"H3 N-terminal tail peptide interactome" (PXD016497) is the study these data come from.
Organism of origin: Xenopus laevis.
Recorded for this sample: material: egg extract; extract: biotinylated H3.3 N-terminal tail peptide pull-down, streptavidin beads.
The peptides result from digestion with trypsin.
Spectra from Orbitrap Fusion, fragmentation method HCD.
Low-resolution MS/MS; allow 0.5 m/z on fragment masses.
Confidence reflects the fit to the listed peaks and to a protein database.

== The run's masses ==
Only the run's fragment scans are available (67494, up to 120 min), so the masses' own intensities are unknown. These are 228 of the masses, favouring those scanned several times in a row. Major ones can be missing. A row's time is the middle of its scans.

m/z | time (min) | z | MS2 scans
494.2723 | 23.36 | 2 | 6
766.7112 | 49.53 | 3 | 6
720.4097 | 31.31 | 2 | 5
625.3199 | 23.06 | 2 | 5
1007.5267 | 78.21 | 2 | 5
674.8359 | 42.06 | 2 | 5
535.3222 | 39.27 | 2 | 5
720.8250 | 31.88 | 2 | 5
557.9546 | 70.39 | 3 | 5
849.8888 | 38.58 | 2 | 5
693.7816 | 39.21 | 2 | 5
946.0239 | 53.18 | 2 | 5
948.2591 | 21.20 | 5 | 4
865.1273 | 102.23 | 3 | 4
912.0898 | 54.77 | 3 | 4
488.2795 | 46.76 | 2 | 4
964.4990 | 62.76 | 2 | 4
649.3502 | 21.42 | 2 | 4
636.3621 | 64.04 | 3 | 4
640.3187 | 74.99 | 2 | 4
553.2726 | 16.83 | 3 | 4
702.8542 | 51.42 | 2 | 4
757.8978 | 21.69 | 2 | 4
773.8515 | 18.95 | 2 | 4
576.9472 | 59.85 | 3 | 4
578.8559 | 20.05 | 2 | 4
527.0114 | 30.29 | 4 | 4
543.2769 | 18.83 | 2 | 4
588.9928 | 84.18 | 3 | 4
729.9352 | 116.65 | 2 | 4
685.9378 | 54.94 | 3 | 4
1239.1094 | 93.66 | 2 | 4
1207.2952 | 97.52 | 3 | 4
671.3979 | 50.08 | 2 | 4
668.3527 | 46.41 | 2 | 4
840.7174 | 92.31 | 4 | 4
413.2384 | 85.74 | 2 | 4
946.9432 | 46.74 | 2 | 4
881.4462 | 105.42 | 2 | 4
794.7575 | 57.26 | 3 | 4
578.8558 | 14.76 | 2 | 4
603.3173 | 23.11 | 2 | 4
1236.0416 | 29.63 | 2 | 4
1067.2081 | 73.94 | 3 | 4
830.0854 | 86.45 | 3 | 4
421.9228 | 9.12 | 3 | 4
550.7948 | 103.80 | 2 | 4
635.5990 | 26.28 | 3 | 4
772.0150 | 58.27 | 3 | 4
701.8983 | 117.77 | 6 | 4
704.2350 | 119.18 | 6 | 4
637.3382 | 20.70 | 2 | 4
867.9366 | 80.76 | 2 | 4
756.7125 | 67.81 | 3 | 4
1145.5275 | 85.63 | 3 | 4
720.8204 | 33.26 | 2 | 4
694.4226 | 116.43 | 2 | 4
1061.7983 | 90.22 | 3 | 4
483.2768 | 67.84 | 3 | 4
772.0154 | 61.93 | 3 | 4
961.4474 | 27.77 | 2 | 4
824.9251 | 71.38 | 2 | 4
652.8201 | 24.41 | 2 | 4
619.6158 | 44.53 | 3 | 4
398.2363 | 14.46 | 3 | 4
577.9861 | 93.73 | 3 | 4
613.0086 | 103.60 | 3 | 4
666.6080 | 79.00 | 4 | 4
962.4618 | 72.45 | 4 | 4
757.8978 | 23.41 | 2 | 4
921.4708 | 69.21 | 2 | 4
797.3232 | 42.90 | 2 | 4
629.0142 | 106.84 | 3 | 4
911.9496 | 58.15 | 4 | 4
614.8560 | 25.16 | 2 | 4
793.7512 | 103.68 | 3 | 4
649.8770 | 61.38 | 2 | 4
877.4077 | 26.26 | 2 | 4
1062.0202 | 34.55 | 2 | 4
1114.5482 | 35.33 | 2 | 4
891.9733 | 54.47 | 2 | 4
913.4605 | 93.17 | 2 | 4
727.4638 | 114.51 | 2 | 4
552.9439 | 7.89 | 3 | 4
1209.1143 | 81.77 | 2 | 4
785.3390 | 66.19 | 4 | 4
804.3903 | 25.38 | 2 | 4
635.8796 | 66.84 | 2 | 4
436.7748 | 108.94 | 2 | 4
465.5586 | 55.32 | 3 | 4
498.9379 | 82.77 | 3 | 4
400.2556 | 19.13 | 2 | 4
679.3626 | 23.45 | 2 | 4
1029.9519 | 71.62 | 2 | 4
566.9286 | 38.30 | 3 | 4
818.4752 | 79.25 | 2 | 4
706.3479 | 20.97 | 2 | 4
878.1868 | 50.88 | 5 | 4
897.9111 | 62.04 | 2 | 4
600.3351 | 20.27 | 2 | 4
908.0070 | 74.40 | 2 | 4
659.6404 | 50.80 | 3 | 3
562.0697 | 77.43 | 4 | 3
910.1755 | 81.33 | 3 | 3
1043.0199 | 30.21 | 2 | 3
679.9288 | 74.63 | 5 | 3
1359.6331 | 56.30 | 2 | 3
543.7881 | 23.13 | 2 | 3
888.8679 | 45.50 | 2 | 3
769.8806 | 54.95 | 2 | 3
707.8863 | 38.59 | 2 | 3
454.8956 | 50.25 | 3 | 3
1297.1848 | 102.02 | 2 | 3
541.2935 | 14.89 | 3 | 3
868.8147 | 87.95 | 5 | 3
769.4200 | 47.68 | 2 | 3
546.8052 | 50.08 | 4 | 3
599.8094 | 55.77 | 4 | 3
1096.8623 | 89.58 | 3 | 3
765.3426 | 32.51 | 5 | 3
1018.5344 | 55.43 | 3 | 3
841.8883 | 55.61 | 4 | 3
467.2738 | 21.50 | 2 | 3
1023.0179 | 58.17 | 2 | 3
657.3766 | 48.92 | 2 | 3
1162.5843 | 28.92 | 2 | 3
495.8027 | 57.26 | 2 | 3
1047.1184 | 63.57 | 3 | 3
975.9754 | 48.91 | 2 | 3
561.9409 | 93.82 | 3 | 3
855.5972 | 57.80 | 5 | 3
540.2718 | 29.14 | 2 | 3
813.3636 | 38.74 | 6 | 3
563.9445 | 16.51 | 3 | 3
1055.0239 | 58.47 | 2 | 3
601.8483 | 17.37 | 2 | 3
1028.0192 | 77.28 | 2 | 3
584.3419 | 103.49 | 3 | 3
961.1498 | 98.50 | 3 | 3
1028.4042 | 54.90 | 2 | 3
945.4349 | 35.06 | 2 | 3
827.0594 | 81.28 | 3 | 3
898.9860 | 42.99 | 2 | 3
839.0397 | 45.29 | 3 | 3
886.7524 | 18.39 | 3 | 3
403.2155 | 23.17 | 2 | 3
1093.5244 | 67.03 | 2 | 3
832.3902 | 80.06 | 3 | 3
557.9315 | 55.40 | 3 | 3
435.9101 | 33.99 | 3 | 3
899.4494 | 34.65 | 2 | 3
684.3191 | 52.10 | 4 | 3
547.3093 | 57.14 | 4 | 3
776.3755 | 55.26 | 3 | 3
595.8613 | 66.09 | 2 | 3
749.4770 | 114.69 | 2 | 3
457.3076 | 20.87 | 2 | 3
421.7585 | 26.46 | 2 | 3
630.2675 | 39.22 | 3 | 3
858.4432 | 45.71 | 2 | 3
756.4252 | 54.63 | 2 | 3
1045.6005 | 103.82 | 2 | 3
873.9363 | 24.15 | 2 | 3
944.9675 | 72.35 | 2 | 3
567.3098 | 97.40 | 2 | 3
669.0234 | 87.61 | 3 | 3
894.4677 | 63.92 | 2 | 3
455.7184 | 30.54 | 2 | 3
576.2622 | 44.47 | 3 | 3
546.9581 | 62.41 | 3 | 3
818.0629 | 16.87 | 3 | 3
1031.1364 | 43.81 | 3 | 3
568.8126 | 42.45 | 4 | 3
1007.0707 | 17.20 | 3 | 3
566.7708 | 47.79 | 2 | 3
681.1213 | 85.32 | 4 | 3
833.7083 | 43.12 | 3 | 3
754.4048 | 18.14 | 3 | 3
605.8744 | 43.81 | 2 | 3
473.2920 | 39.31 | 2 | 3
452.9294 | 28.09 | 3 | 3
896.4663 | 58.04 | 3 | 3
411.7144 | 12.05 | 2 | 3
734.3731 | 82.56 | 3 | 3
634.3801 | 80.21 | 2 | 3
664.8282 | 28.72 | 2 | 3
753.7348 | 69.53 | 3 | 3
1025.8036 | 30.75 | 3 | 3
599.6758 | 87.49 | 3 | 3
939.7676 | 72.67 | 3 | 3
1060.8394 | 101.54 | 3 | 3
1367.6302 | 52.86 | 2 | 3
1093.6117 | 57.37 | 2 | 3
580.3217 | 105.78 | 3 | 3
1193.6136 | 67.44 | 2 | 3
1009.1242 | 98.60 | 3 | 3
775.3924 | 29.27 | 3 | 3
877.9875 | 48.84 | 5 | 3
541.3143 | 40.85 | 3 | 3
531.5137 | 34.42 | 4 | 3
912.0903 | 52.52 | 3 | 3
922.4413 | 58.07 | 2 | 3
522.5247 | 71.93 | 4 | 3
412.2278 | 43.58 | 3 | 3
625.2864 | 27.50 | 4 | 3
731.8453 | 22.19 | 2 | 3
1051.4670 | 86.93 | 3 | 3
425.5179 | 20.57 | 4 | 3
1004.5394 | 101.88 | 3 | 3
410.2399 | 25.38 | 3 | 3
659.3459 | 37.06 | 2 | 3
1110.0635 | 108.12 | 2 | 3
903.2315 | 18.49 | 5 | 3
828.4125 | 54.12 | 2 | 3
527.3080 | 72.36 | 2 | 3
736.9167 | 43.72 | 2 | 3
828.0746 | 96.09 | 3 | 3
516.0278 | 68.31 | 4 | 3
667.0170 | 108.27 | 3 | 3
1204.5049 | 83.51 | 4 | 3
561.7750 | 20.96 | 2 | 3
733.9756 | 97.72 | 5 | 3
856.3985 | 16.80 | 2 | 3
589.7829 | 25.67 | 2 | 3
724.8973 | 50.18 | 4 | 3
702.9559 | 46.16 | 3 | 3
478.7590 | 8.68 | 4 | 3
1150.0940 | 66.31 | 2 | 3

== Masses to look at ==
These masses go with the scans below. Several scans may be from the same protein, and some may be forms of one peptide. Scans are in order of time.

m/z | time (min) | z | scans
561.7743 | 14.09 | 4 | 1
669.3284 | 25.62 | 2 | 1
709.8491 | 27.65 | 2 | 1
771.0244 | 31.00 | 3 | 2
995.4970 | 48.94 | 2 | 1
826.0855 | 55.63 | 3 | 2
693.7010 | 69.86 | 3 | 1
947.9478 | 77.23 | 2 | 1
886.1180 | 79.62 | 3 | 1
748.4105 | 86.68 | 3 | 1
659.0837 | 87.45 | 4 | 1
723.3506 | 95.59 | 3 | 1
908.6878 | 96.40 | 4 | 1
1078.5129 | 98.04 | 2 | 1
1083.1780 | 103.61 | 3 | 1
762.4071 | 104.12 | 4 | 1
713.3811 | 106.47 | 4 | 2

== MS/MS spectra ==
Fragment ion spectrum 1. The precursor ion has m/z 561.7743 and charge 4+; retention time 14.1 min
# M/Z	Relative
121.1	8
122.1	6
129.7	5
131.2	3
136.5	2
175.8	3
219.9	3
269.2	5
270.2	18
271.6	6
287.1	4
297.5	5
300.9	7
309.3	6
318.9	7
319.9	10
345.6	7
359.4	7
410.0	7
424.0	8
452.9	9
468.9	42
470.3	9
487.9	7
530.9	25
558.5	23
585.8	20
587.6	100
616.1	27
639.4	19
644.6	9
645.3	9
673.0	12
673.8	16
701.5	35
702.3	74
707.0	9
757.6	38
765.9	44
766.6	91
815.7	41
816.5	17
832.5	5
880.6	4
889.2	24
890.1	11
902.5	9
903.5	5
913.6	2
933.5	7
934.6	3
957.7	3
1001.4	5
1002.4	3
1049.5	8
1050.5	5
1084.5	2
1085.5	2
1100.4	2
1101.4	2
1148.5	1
Peak labels: no ion series assigned
Putative peptide: unidentified

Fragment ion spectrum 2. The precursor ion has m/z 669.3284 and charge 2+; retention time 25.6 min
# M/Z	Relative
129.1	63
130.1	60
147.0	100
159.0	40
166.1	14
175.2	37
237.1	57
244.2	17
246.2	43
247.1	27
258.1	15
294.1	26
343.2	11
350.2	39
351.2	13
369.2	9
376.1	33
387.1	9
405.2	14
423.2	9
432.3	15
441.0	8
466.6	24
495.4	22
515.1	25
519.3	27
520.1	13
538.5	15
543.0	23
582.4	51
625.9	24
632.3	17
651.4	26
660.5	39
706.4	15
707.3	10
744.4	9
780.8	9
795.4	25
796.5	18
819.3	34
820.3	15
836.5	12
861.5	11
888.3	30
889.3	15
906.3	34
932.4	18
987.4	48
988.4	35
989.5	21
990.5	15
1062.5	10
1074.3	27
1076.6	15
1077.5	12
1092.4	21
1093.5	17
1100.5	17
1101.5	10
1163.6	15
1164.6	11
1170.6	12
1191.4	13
Peak labels: 246.2 y2, 432.3 y3, 519.3 y4, 632.3 y5, 795.4 y6, 932.4 y7, 989.5 y8, 495.4 y8^2, 1076.6 y9, 1163.6 y10, 582.4 y10^2, 625.9 y11^2, 175.2 b2, 706.4 b7, 819.3 b8, 906.3 b9, 1092.4 b10, 1191.4 b11, 129.1 y1-H2O, 244.2 b3-H2O, 888.3 b9-H2O, 147.0 a2 or y1, 660.5 precursor-H2O^2, 159.0 Imm-W, 820.3 b8 13C, 889.3 b9-H2O 13C, 990.5 y8 13C, 1077.5 y9 13C, 1093.5 b10 13C, 1164.6 y10 13C
Putative peptide: SSSSGHYLSWVK (0.99)
Source protein: Ubiquitin carboxyl-terminal hydrolase (usp14.S, Q641D7)

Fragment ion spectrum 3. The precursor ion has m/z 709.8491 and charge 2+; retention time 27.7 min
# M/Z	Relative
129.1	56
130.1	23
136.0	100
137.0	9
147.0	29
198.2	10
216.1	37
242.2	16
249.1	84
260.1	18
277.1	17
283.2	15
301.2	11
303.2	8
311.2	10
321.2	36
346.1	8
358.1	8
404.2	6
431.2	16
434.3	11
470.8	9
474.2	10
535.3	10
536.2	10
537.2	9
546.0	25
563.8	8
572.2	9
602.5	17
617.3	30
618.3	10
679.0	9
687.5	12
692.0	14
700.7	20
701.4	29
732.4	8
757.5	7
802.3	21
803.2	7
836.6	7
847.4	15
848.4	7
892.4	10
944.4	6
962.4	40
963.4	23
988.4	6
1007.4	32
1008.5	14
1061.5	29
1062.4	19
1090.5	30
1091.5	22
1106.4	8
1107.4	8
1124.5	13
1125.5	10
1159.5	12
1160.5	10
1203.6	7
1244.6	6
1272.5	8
Peak labels: 147.0 y1, 260.1 y2, 431.2 y4, 617.3 y5, 732.4 y6, 847.4 y7, 962.4 y8, 1090.5 y9, 546.0 y9^2, 1203.6 y10, 602.5 y10^2, 216.1 b3, 572.2 b6, 802.3 b8, 988.4 b9, 1159.5 b11, 1272.5 b12, 129.1 y1-H2O, 242.2 y2-H2O, 944.4 y8-H2O, 198.2 b3-H2O, 311.2 b4-H2O, 301.2 a4, 1244.6 a12, 700.7 precursor-H2O^2, 618.3 y5 13C, 803.2 b8 13C, 848.4 y7 13C, 963.4 y8 13C, 1091.5 y9 13C, 1160.5 b11 13C
Putative peptide: GGTLKDDDWGNLK (0.99)
Source protein: Ubiquitin carboxyl-terminal hydrolase (usp14.S, Q641D7)

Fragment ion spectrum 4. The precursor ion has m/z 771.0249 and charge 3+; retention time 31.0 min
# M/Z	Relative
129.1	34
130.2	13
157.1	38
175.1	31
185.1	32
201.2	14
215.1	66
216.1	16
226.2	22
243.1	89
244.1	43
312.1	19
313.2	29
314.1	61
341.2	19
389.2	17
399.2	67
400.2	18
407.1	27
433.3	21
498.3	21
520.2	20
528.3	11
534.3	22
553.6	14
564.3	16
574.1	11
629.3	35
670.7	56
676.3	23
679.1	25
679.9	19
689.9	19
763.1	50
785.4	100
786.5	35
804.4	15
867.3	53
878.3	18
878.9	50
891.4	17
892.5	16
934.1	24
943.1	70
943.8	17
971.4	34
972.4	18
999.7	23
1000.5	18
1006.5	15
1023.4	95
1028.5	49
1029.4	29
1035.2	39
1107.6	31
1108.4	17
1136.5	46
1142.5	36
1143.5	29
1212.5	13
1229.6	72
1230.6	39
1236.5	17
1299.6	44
Peak labels: 433.3 y4, 534.3 y5, 676.3 y7, 804.4 y9, 891.4 y10, 1006.5 y11, 1107.6 y12, 1236.5 y13, 878.3 y18^2, 943.1 y19^2, 629.3 y19^3, 999.7 y20^2, 1035.2 y21^2, 243.1 b2, 314.1 b3, 129.1 y1-H2O, 934.1 y19-H2O^2, 215.1 a2, 528.3 a5, 1108.4 y12 13C
Putative peptide: LEAIEGDTDMETDSGAAATASKK (0.99)
Source protein: a variant or close relative of Ubiquitin carboxyl-terminal hydrolase (usp14.S, Q641D7)

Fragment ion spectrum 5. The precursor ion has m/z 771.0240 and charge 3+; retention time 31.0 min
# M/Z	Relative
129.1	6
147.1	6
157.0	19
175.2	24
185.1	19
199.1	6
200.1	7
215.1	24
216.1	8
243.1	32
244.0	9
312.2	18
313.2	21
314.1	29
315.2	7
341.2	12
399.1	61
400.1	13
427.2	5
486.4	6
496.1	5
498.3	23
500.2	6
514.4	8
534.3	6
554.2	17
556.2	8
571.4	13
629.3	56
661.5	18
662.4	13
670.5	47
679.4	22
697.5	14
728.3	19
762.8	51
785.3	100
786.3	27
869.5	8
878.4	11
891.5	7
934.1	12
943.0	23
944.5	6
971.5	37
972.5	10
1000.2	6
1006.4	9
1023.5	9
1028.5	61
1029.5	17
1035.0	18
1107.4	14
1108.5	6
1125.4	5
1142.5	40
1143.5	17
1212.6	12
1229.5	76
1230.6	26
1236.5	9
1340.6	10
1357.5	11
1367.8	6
The same precursor as scan 4 and at about the same time. The peaks in common include scan 4's y10, y11, y12, y13, y18^2, y19^2, y19^3 and y21^2.
Peak labels: 147.1 y1, 534.3 y5, 891.5 y10, 1006.4 y11, 1107.4 y12, 554.2 y12^2, 1236.5 y13, 1367.8 y14, 878.4 y18^2, 943.0 y19^2, 629.3 y19^3, 1035.0 y21^2, 243.1 b2, 314.1 b3, 427.2 b4, 556.2 b5, 728.3 b7, 944.5 b9, 129.1 y1-H2O, 869.5 y18-H2O^2, 934.1 y19-H2O^2, 215.1 a2, 1108.5 y12 13C
Putative peptide: LEAIEGDTDMETDSGAAATASKK (0.99)
Source protein: a variant or close relative of Ubiquitin carboxyl-terminal hydrolase (usp14.S, Q641D7)

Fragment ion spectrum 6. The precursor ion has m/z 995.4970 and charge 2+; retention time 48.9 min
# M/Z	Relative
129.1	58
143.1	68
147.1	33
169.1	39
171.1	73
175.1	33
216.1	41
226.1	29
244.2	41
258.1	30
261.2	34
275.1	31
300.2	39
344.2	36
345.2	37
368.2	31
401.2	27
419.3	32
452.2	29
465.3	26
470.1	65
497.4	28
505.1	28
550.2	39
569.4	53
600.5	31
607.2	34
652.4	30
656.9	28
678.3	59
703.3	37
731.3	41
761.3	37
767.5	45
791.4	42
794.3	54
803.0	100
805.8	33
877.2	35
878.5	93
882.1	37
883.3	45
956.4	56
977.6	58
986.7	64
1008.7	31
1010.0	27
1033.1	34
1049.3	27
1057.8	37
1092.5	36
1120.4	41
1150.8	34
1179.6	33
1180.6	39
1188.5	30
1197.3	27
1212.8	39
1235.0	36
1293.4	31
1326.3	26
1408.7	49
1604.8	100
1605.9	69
Peak labels: 147.1 y1, 261.2 y2, 419.3 y4, 550.2 y5, 678.3 y6, 791.4 y7, 878.5 y8, 1092.5 y10, 1179.6 y11, 1408.7 y13, 1604.8 y15, 803.0 y15^2, 171.1 b2, 258.1 b3, 129.1 y1-H2O, 401.2 y4-H2O, 368.2 b4-H2O, 465.3 b5-H2O, 143.1 a2, 986.7 precursor-H2O^2, 1605.9 y15 13C
Putative peptide: AVSQPVDNSTISLQMGTNK (0.99)
Source protein: Calponin (cnn3.S, A0A974D0M9)

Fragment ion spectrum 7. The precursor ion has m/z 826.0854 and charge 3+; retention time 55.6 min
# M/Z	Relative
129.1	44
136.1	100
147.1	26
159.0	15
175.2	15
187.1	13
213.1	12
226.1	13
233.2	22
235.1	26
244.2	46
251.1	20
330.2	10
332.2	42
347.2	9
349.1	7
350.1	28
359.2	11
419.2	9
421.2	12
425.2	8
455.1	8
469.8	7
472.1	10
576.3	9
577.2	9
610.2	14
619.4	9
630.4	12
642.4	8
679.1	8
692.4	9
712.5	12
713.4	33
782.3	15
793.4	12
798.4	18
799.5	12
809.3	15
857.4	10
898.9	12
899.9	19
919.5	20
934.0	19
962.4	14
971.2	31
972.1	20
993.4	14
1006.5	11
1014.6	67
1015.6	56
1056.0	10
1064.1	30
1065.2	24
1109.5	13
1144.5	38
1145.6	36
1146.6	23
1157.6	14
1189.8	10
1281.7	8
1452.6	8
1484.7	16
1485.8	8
Peak labels: 147.1 y1, 347.2 y3, 576.3 y5, 919.5 y8, 1144.5 y10, 1281.7 y11, 898.9 y16^2, 971.2 y18^2, 1014.6 y19^2, 1064.1 y20^2, 793.4 y22^3, 187.1 b2, 350.1 b3, 993.4 b10, 1109.5 b21^2, 129.1 y1-H2O, 330.2 y3-NH3, 332.2 b3-H2O, 159.0 a2, 421.2 a4, 136.1 Imm-Y
Putative peptide: VSYVSGSSLLTTHPQPMDQTSLK (0.99)
Source protein: Integrator complex subunit 9 (ints9, Q6DFF4)

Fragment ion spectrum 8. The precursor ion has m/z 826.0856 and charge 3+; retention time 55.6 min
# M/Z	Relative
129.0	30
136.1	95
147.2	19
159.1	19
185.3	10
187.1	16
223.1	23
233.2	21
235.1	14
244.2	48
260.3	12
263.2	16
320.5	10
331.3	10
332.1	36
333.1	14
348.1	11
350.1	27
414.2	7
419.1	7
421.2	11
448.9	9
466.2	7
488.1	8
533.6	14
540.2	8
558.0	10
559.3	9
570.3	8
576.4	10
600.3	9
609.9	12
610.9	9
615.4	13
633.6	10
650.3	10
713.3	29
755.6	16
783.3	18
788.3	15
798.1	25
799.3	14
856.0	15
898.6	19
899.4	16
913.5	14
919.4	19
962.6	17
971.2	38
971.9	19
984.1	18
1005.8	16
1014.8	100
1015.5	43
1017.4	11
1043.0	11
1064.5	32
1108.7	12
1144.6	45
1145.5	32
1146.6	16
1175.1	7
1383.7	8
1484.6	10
Same precursor as scan 7 and at about the same time. The peaks in common include that scan's b3, y1, y5, y8, y10, y18^2, y19^2 and y20^2.
Peak labels: 147.2 y1, 260.3 y2, 576.4 y5, 919.4 y8, 1144.6 y10, 971.2 y18^2, 1014.8 y19^2, 1064.5 y20^2, 187.1 b2, 350.1 b3, 129.0 y1-H2O, 559.3 y5-NH3, 332.1 b3-H2O, 159.1 a2, 136.1 Imm-Y
Putative peptide: VSYVSGSSLLTTHPQPMDQTSLK (0.99)
Source protein: Integrator complex subunit 9 (ints9, Q6DFF4)

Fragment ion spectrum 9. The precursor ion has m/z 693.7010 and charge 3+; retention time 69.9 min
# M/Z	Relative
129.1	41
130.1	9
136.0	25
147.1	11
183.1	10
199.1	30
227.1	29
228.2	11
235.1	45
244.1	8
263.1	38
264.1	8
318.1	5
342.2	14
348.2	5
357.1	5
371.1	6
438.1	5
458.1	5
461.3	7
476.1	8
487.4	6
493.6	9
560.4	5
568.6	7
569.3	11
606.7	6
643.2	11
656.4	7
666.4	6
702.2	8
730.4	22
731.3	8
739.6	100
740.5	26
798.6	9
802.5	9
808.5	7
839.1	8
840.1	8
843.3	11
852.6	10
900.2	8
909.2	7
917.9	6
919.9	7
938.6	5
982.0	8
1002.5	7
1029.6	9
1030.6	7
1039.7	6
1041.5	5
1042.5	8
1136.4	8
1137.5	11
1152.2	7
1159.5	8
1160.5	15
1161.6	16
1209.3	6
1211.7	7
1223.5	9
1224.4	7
Peak labels: 147.1 y1, 476.1 y4, 1039.7 y9, 1136.4 y10, 569.3 y10^2, 739.6 y13^2, 493.6 y13^3, 852.6 y15^2, 909.2 y16^2, 263.1 b2, 802.5 b14^2, 129.1 y1-H2O, 244.1 y2-NH3, 458.1 y4-H2O, 730.4 y13-H2O^2, 235.1 a2, 136.0 Imm-Y
Putative peptide: VYLPEPPFPHAELIQSNK (0.90)
Source protein: Integrator complex subunit 9 (ints9, Q6DFF4)

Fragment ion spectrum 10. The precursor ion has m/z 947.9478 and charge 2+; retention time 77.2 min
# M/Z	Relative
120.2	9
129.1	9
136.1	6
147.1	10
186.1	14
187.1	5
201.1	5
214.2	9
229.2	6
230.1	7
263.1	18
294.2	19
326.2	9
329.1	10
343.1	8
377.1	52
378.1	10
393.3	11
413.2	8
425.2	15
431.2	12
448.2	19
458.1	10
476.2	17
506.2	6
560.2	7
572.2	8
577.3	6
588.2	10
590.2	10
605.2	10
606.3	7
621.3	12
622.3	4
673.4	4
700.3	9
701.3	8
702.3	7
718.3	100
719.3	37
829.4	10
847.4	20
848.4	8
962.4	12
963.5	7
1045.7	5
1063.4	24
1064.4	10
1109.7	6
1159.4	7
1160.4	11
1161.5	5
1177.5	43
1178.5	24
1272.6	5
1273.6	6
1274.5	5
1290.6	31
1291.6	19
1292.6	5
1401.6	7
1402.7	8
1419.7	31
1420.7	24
Peak labels: 147.1 y1, 294.2 y2, 393.3 y3, 621.3 y5, 847.4 y7, 962.4 y8, 1063.4 y9, 1177.5 y10, 1290.6 y11, 1419.7 y12, 263.1 b2, 377.1 b3, 476.2 b4, 605.2 b5, 1274.5 b11, 129.1 y1-H2O, 506.2 y4-H2O, 829.4 y7-H2O, 1272.6 y11-H2O, 1273.6 y11-NH3, 1401.6 y12-H2O, 1402.7 y12-NH3, 458.1 b4-H2O, 588.2 b5-NH3, 1159.4 b10-H2O, 1160.4 b10-NH3, 448.2 a4, 577.3 a5, 700.3 b6-H2O or y6-H2O, 718.3 y6 or b6, 378.1 b3 13C, 622.3 y5 13C, 848.4 y7 13C, 963.5 y8 13C, 1064.4 y9 13C, 1161.5 b10-NH3 13C, 1178.5 y10 13C, 1291.6 y11 13C, 1420.7 y12 13C
Putative peptide: FDNVELNTDEPPMVFK (0.99)
Source protein: Ubiquitin carboxyl-terminal hydrolase (usp14.S, Q641D7)

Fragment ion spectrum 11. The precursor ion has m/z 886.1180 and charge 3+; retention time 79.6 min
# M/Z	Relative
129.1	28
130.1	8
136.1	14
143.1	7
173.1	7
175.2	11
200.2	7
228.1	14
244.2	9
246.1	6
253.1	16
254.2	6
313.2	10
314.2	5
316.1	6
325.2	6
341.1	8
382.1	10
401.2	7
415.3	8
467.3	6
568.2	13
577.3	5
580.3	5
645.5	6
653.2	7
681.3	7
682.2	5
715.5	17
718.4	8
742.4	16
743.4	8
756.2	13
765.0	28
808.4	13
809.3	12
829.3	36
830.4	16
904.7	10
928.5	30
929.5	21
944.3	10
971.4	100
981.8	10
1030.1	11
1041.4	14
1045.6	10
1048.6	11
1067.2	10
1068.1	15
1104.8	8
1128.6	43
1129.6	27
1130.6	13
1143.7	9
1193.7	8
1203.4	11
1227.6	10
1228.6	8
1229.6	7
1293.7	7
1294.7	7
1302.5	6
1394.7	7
Peak labels: 175.2 y1, 401.2 y3, 645.5 y5, 742.4 y6, 829.3 y7, 415.3 y7^2, 928.5 y8, 1128.6 y10, 1227.6 y11, 1045.6 y18^2, 253.1 b2, 382.1 b3, 568.2 b4, 681.3 b5, 341.1 b5^2, 715.5 b11^2, 765.0 b12^2, 808.4 b13^2, 1193.7 y20-H2O^2, 743.4 y6 13C, 830.4 y7 13C, 929.5 y8 13C, 1129.6 y10 13C, 1228.6 y11 13C
Putative peptide: HDEWIKFDDDKVSIVSPEDILR (0.90)
Source protein: Ubiquitin carboxyl-terminal hydrolase (usp14.S, Q641D7)

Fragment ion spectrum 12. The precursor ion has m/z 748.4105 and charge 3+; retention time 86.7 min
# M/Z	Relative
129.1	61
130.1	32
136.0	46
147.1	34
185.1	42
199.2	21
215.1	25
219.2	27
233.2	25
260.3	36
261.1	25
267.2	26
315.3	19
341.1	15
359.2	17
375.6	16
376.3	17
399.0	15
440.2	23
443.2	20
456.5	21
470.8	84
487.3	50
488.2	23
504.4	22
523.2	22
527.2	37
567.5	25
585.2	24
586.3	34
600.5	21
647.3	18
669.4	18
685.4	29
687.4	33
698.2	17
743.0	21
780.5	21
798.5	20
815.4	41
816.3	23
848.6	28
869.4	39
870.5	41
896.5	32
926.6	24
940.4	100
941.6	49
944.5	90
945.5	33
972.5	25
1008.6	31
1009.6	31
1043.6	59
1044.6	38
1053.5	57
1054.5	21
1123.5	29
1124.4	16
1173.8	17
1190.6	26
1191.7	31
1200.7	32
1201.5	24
Peak labels: 147.1 y1, 260.3 y2, 487.3 y4, 586.3 y5, 687.4 y6, 815.4 y7, 944.5 y8, 1043.6 y9, 1190.6 y10, 585.2 b5, 698.2 b6, 869.4 b8, 940.4 b9, 470.8 b9^2, 1053.5 b10, 527.2 b10^2, 1200.7 b11, 129.1 y1-H2O, 669.4 y6-H2O, 798.5 y7-NH3, 926.6 y8-H2O, 816.3 y7 13C, 941.6 b9 13C, 945.5 y8 13C, 1044.6 y9 13C, 1054.5 b10 13C, 1201.5 b11 13C
Putative peptide: AHQFTIGNALFVEQTVNILK (0.99)
Source protein: Serine protease inhibitor A6 (serpina6, Q00387)

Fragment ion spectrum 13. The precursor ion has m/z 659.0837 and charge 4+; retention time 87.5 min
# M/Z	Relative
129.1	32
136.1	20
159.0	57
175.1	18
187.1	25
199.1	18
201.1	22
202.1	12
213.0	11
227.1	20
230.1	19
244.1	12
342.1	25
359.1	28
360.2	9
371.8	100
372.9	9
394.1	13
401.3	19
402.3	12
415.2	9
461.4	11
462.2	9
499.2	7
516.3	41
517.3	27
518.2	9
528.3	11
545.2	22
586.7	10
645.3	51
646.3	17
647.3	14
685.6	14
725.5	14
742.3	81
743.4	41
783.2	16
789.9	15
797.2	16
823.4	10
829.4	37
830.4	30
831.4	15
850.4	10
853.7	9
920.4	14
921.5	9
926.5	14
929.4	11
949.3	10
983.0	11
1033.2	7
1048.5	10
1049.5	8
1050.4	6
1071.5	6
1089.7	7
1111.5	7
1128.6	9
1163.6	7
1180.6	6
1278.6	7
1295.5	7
Peak labels: 175.1 y1, 401.3 y3, 201.1 y3^2, 516.3 y4, 645.3 y5, 742.3 y6, 371.8 y6^2, 829.4 y7, 415.2 y7^2, 1128.6 y10, 230.1 b2, 359.1 b3, 545.2 b4, 1048.5 b8, 1163.6 b9, 1278.6 b10, 797.2 b13^2, 853.7 b14^2, 499.2 y4-NH3, 1111.5 y10-NH3, 213.0 b2-NH3, 342.1 b3-NH3, 159.0 Imm-W, 360.2 b3 13C, 646.3 y5 13C, 743.4 y6 13C, 1049.5 b8 13C
Putative peptide: NDEWIKFDDDKVSIVSPEDILR (0.99)
Source protein: a variant or close relative of Ubiquitin carboxyl-terminal hydrolase (usp14.S, Q641D7)

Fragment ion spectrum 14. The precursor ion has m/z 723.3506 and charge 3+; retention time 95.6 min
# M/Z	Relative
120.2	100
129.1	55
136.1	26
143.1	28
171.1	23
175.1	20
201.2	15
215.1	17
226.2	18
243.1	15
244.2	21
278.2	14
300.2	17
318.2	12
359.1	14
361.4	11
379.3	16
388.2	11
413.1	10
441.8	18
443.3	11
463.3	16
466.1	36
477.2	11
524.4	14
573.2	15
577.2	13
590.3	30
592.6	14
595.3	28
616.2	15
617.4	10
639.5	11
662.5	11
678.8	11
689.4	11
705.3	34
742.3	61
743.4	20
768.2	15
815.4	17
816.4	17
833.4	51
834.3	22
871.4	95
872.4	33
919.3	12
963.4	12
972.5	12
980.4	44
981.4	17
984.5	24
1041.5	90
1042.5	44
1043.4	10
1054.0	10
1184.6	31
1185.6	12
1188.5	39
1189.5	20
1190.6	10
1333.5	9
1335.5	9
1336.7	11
Peak labels: 278.2 y2, 379.3 y3, 466.1 y4, 595.3 y5, 742.3 y6, 871.4 y7, 984.5 y8, 1041.5 y9, 1188.5 y10, 1335.5 y11, 243.1 b2, 477.2 b4, 590.3 b5, 705.3 b6, 833.4 b7, 980.4 b8, 1184.6 b10, 129.1 y1-H2O, 577.2 y5-H2O, 226.2 b2-NH3, 815.4 b7-H2O, 215.1 a2, 963.4 y16^2 or b8-NH3, 120.2 Imm-F, 743.4 y6 13C, 834.3 b7 13C, 872.4 y7 13C, 981.4 b8 13C, 1042.5 y9 13C, 1185.6 b10 13C, 1189.5 y10 13C
Putative peptide: KNSFIDQFFGIEFESTMK (0.99)
Source protein: Ubiquitin carboxyl-terminal hydrolase (usp14.S, Q641D7)

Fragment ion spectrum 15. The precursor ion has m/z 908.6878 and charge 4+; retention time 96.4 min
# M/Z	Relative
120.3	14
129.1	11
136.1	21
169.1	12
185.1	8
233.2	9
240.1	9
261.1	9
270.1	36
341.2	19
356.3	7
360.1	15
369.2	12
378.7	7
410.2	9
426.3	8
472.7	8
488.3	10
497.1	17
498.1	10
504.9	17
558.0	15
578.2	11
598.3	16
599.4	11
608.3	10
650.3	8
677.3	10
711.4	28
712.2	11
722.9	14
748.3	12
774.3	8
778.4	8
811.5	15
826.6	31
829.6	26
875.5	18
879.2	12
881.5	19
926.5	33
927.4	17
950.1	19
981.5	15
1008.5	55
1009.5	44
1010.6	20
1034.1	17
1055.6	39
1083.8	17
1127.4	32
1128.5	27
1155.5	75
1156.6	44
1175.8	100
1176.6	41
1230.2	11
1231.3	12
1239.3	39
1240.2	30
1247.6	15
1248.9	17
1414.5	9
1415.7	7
Peak labels: 360.1 y3, 598.3 y5, 711.4 y6, 356.3 y6^2, 881.5 y8, 1009.5 y9, 926.5 y16^2, 1239.3 y23^2, 826.6 y23^3, 875.5 y24^3, 677.3 b5, 774.3 b6, 1008.5 b8, 504.9 b8^2, 1155.5 b9, 578.2 b9^2, 1230.2 y23-H2O^2, 378.7 b6-H2O^2, 136.1 Imm-Y, 712.2 y6 13C, 1010.6 y9 13C, 1156.6 b9 13C
Putative peptide: EVRYEPYAFPGDVGSINCGYYELQAVLTHQGR (0.90)
Source protein: Ubiquitin carboxyl-terminal hydrolase (usp14.S, Q641D7)

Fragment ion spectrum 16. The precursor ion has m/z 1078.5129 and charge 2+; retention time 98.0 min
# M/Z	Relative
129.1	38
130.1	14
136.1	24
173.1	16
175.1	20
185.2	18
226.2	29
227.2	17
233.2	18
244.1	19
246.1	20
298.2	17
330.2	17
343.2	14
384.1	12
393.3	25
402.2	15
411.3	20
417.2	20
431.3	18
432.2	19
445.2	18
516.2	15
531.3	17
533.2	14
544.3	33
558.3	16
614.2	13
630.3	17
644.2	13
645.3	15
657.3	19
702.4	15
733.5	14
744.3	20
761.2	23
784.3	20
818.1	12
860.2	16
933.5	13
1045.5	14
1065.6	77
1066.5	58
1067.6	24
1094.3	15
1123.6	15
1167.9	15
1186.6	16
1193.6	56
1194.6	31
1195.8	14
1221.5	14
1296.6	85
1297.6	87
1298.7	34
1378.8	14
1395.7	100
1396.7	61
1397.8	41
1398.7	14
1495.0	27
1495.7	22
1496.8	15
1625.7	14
Peak labels: 175.1 y1, 393.3 y3, 784.3 y6, 1065.6 y9, 1193.6 y11, 1296.6 y12, 1395.7 y13, 432.2 b4, 533.2 b5, 761.2 b7, 860.2 b8, 516.2 b5-NH3, 644.2 b6-H2O, 645.3 b6-NH3, 744.3 b7-NH3, 246.1 b2 or y2, 136.1 Imm-Y, 1066.5 y9 13C, 1194.6 y11 13C, 1297.6 y12 13C, 1396.7 y13 13C
Putative peptide: MNADTEVVCGAPAIYLDFAR (0.99)
Source protein: Triosephosphate isomerase (tpi1, Q7ZWN5)

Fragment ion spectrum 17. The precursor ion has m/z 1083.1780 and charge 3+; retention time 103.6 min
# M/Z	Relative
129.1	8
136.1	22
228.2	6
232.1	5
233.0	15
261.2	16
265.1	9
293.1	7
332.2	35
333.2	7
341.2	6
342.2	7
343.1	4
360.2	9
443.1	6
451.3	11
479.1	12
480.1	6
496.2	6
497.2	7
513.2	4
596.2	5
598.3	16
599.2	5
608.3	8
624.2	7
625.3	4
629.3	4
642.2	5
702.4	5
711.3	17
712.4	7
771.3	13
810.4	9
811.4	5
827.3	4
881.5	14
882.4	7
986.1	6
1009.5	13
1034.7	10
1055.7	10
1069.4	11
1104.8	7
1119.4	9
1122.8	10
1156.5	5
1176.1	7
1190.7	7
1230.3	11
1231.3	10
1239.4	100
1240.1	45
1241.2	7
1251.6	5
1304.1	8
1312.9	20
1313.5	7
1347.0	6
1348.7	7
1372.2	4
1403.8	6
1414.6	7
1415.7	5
Against scan 15, this peptide measures about 384.21 Da lighter. Shared peaks include scan 15's y3, y5, y6, y8, y9 and y23^2. Shifted by that mass: scan 15's b5 to 293.1 (b2 here), b8 to 624.2 (b5 here), b9 to 771.3 (b6 here).
Peak labels: 232.1 y2, 360.2 y3, 497.2 y4, 598.3 y5, 711.3 y6, 810.4 y7, 881.5 y8, 1009.5 y9, 1122.8 y10, 1251.6 y11, 1414.6 y12, 1190.7 y22^2, 1239.4 y23^2, 1312.9 y24^2, 293.1 b2, 624.2 b5, 771.3 b6, 342.2 y3-H2O, 479.1 y4-H2O, 1230.3 y23-H2O^2, 265.1 a2, 596.2 a5, 136.1 Imm-Y, 599.2 y5 13C, 712.4 y6 13C, 811.4 y7 13C, 882.4 y8 13C, 1415.7 y12 13C
Putative peptide: YEPYAFPGDVGSINCGYYELQAVLTHQGR (0.99)
Source protein: Ubiquitin carboxyl-terminal hydrolase (usp14.S, Q641D7)

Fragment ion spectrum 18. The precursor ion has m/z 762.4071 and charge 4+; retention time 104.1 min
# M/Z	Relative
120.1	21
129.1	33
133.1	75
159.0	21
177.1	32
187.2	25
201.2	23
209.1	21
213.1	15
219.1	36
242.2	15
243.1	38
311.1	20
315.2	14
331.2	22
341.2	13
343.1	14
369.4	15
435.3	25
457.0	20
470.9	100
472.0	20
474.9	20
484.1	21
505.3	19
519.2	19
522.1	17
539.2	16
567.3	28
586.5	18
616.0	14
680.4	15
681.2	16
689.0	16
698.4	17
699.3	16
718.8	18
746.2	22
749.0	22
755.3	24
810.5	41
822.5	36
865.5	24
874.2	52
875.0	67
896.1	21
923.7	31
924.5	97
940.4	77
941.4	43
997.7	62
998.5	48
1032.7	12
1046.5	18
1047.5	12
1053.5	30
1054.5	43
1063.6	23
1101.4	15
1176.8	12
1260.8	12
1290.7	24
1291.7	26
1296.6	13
Compared with scan 12, the neutral mass is about 803.39 Da heavier. The peaks in common include that scan's b6, b9, b9^2 and b10. Moved by the same mass: that scan's y2 to 1063.6 (y9 here), y4 to 1290.7 (y11 here).
Peak labels: 822.5 y7, 1063.6 y9, 1176.8 y10, 1290.7 y11, 746.2 y13^2, 874.2 y15^2, 923.7 y16^2, 997.7 y17^2, 1054.5 y18^2, 209.1 b2, 484.1 b4, 698.4 b6, 755.3 b7, 435.3 b8^2, 940.4 b9, 470.9 b9^2, 1053.5 b10, 129.1 y1-H2O, 1046.5 y9-NH3, 865.5 y15-H2O^2, 567.3 b5-H2O, 680.4 b6-H2O, 120.1 Imm-F, 941.4 b9 13C, 1047.5 y9-NH3 13C
Putative peptide: AHQFTIGNALFVEQTVNILKGFEENVK (0.99)
Source protein: Serine protease inhibitor A6 (serpina6, Q00387)

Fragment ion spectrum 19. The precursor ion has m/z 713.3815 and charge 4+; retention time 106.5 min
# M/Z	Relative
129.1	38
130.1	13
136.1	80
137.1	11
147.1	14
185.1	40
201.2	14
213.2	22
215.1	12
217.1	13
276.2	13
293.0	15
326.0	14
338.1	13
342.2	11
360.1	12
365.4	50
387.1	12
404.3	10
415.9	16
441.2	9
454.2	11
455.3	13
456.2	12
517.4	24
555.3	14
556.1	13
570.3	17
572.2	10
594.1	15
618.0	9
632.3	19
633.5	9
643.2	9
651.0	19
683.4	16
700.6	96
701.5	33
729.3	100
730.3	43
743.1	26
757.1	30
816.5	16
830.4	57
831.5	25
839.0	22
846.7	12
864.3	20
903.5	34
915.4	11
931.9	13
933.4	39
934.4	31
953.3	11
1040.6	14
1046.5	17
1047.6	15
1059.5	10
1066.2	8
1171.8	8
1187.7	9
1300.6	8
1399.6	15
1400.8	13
Peak labels: 147.1 y1, 276.2 y2, 404.3 y3, 517.4 y4, 632.3 y5, 729.3 y6, 365.4 y6^2, 830.4 y7, 933.4 y8, 1046.5 y9, 213.2 b2, 555.3 b5, 683.4 b6, 342.2 b6^2, 1040.6 b9, 1171.8 b10, 700.6 b12^2, 757.1 b13^2, 816.5 b21^3, 129.1 y1-H2O, 915.4 y8-H2O, 185.1 a2, 415.9 b7^2 or y7^2, 136.1 Imm-Y, 633.5 y5 13C, 730.3 y6 13C, 831.5 y7 13C
Putative peptide: VLKDVKFPLMLDIYELCTPDLQEK (0.99)
Source protein: Ubiquitin carboxyl-terminal hydrolase (usp14.S, Q641D7)

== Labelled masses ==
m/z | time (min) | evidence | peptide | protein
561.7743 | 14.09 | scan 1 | not assigned | -
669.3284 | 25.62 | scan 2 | SSSSGHYLSWVK | usp14.S
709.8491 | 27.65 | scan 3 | GGTLKDDDWGNLK | usp14.S
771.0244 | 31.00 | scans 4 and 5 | LEAIEGDTDMETDSGAAATASKK | a variant or close relative of usp14.S
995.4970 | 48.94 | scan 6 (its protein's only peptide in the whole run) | AVSQPVDNSTISLQMGTNK | cnn3.S (rests on one peptide)
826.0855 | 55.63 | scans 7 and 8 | VSYVSGSSLLTTHPQPMDQTSLK | ints9
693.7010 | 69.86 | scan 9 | VYLPEPPFPHAELIQSNK | ints9
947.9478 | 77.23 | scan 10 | FDNVELNTDEPPMVFK | usp14.S
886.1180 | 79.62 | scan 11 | HDEWIKFDDDKVSIVSPEDILR | usp14.S
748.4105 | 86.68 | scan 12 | AHQFTIGNALFVEQTVNILK | serpina6
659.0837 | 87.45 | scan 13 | NDEWIKFDDDKVSIVSPEDILR | a variant or close relative of usp14.S
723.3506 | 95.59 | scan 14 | KNSFIDQFFGIEFESTMK | usp14.S
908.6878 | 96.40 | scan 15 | EVRYEPYAFPGDVGSINCGYYELQAVLTHQGR | usp14.S
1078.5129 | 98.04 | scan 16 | MNADTEVVCGAPAIYLDFAR | tpi1
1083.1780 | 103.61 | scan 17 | YEPYAFPGDVGSINCGYYELQAVLTHQGR | usp14.S
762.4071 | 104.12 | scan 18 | AHQFTIGNALFVEQTVNILKGFEENVK | serpina6
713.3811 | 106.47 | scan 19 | VLKDVKFPLMLDIYELCTPDLQEK | usp14.S

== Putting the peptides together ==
- Scans 2, 3, 4, 5, 10, 11, 13, 14, 15, 17 and 19: 10 peptides of Ubiquitin carboxyl-terminal hydrolase (usp14.S, Q641D7) or of its close relatives.
- Scans 7, 8 and 9: 2 peptides of Integrator complex subunit 9 (ints9, Q6DFF4). These scans cover residues 234-256 and 355-372 of its 658 residues.
- Scans 12 and 18: 2 peptides of Serine protease inhibitor A6 (serpina6, Q00387). These scans cover residues 154-180 of its 436 residues.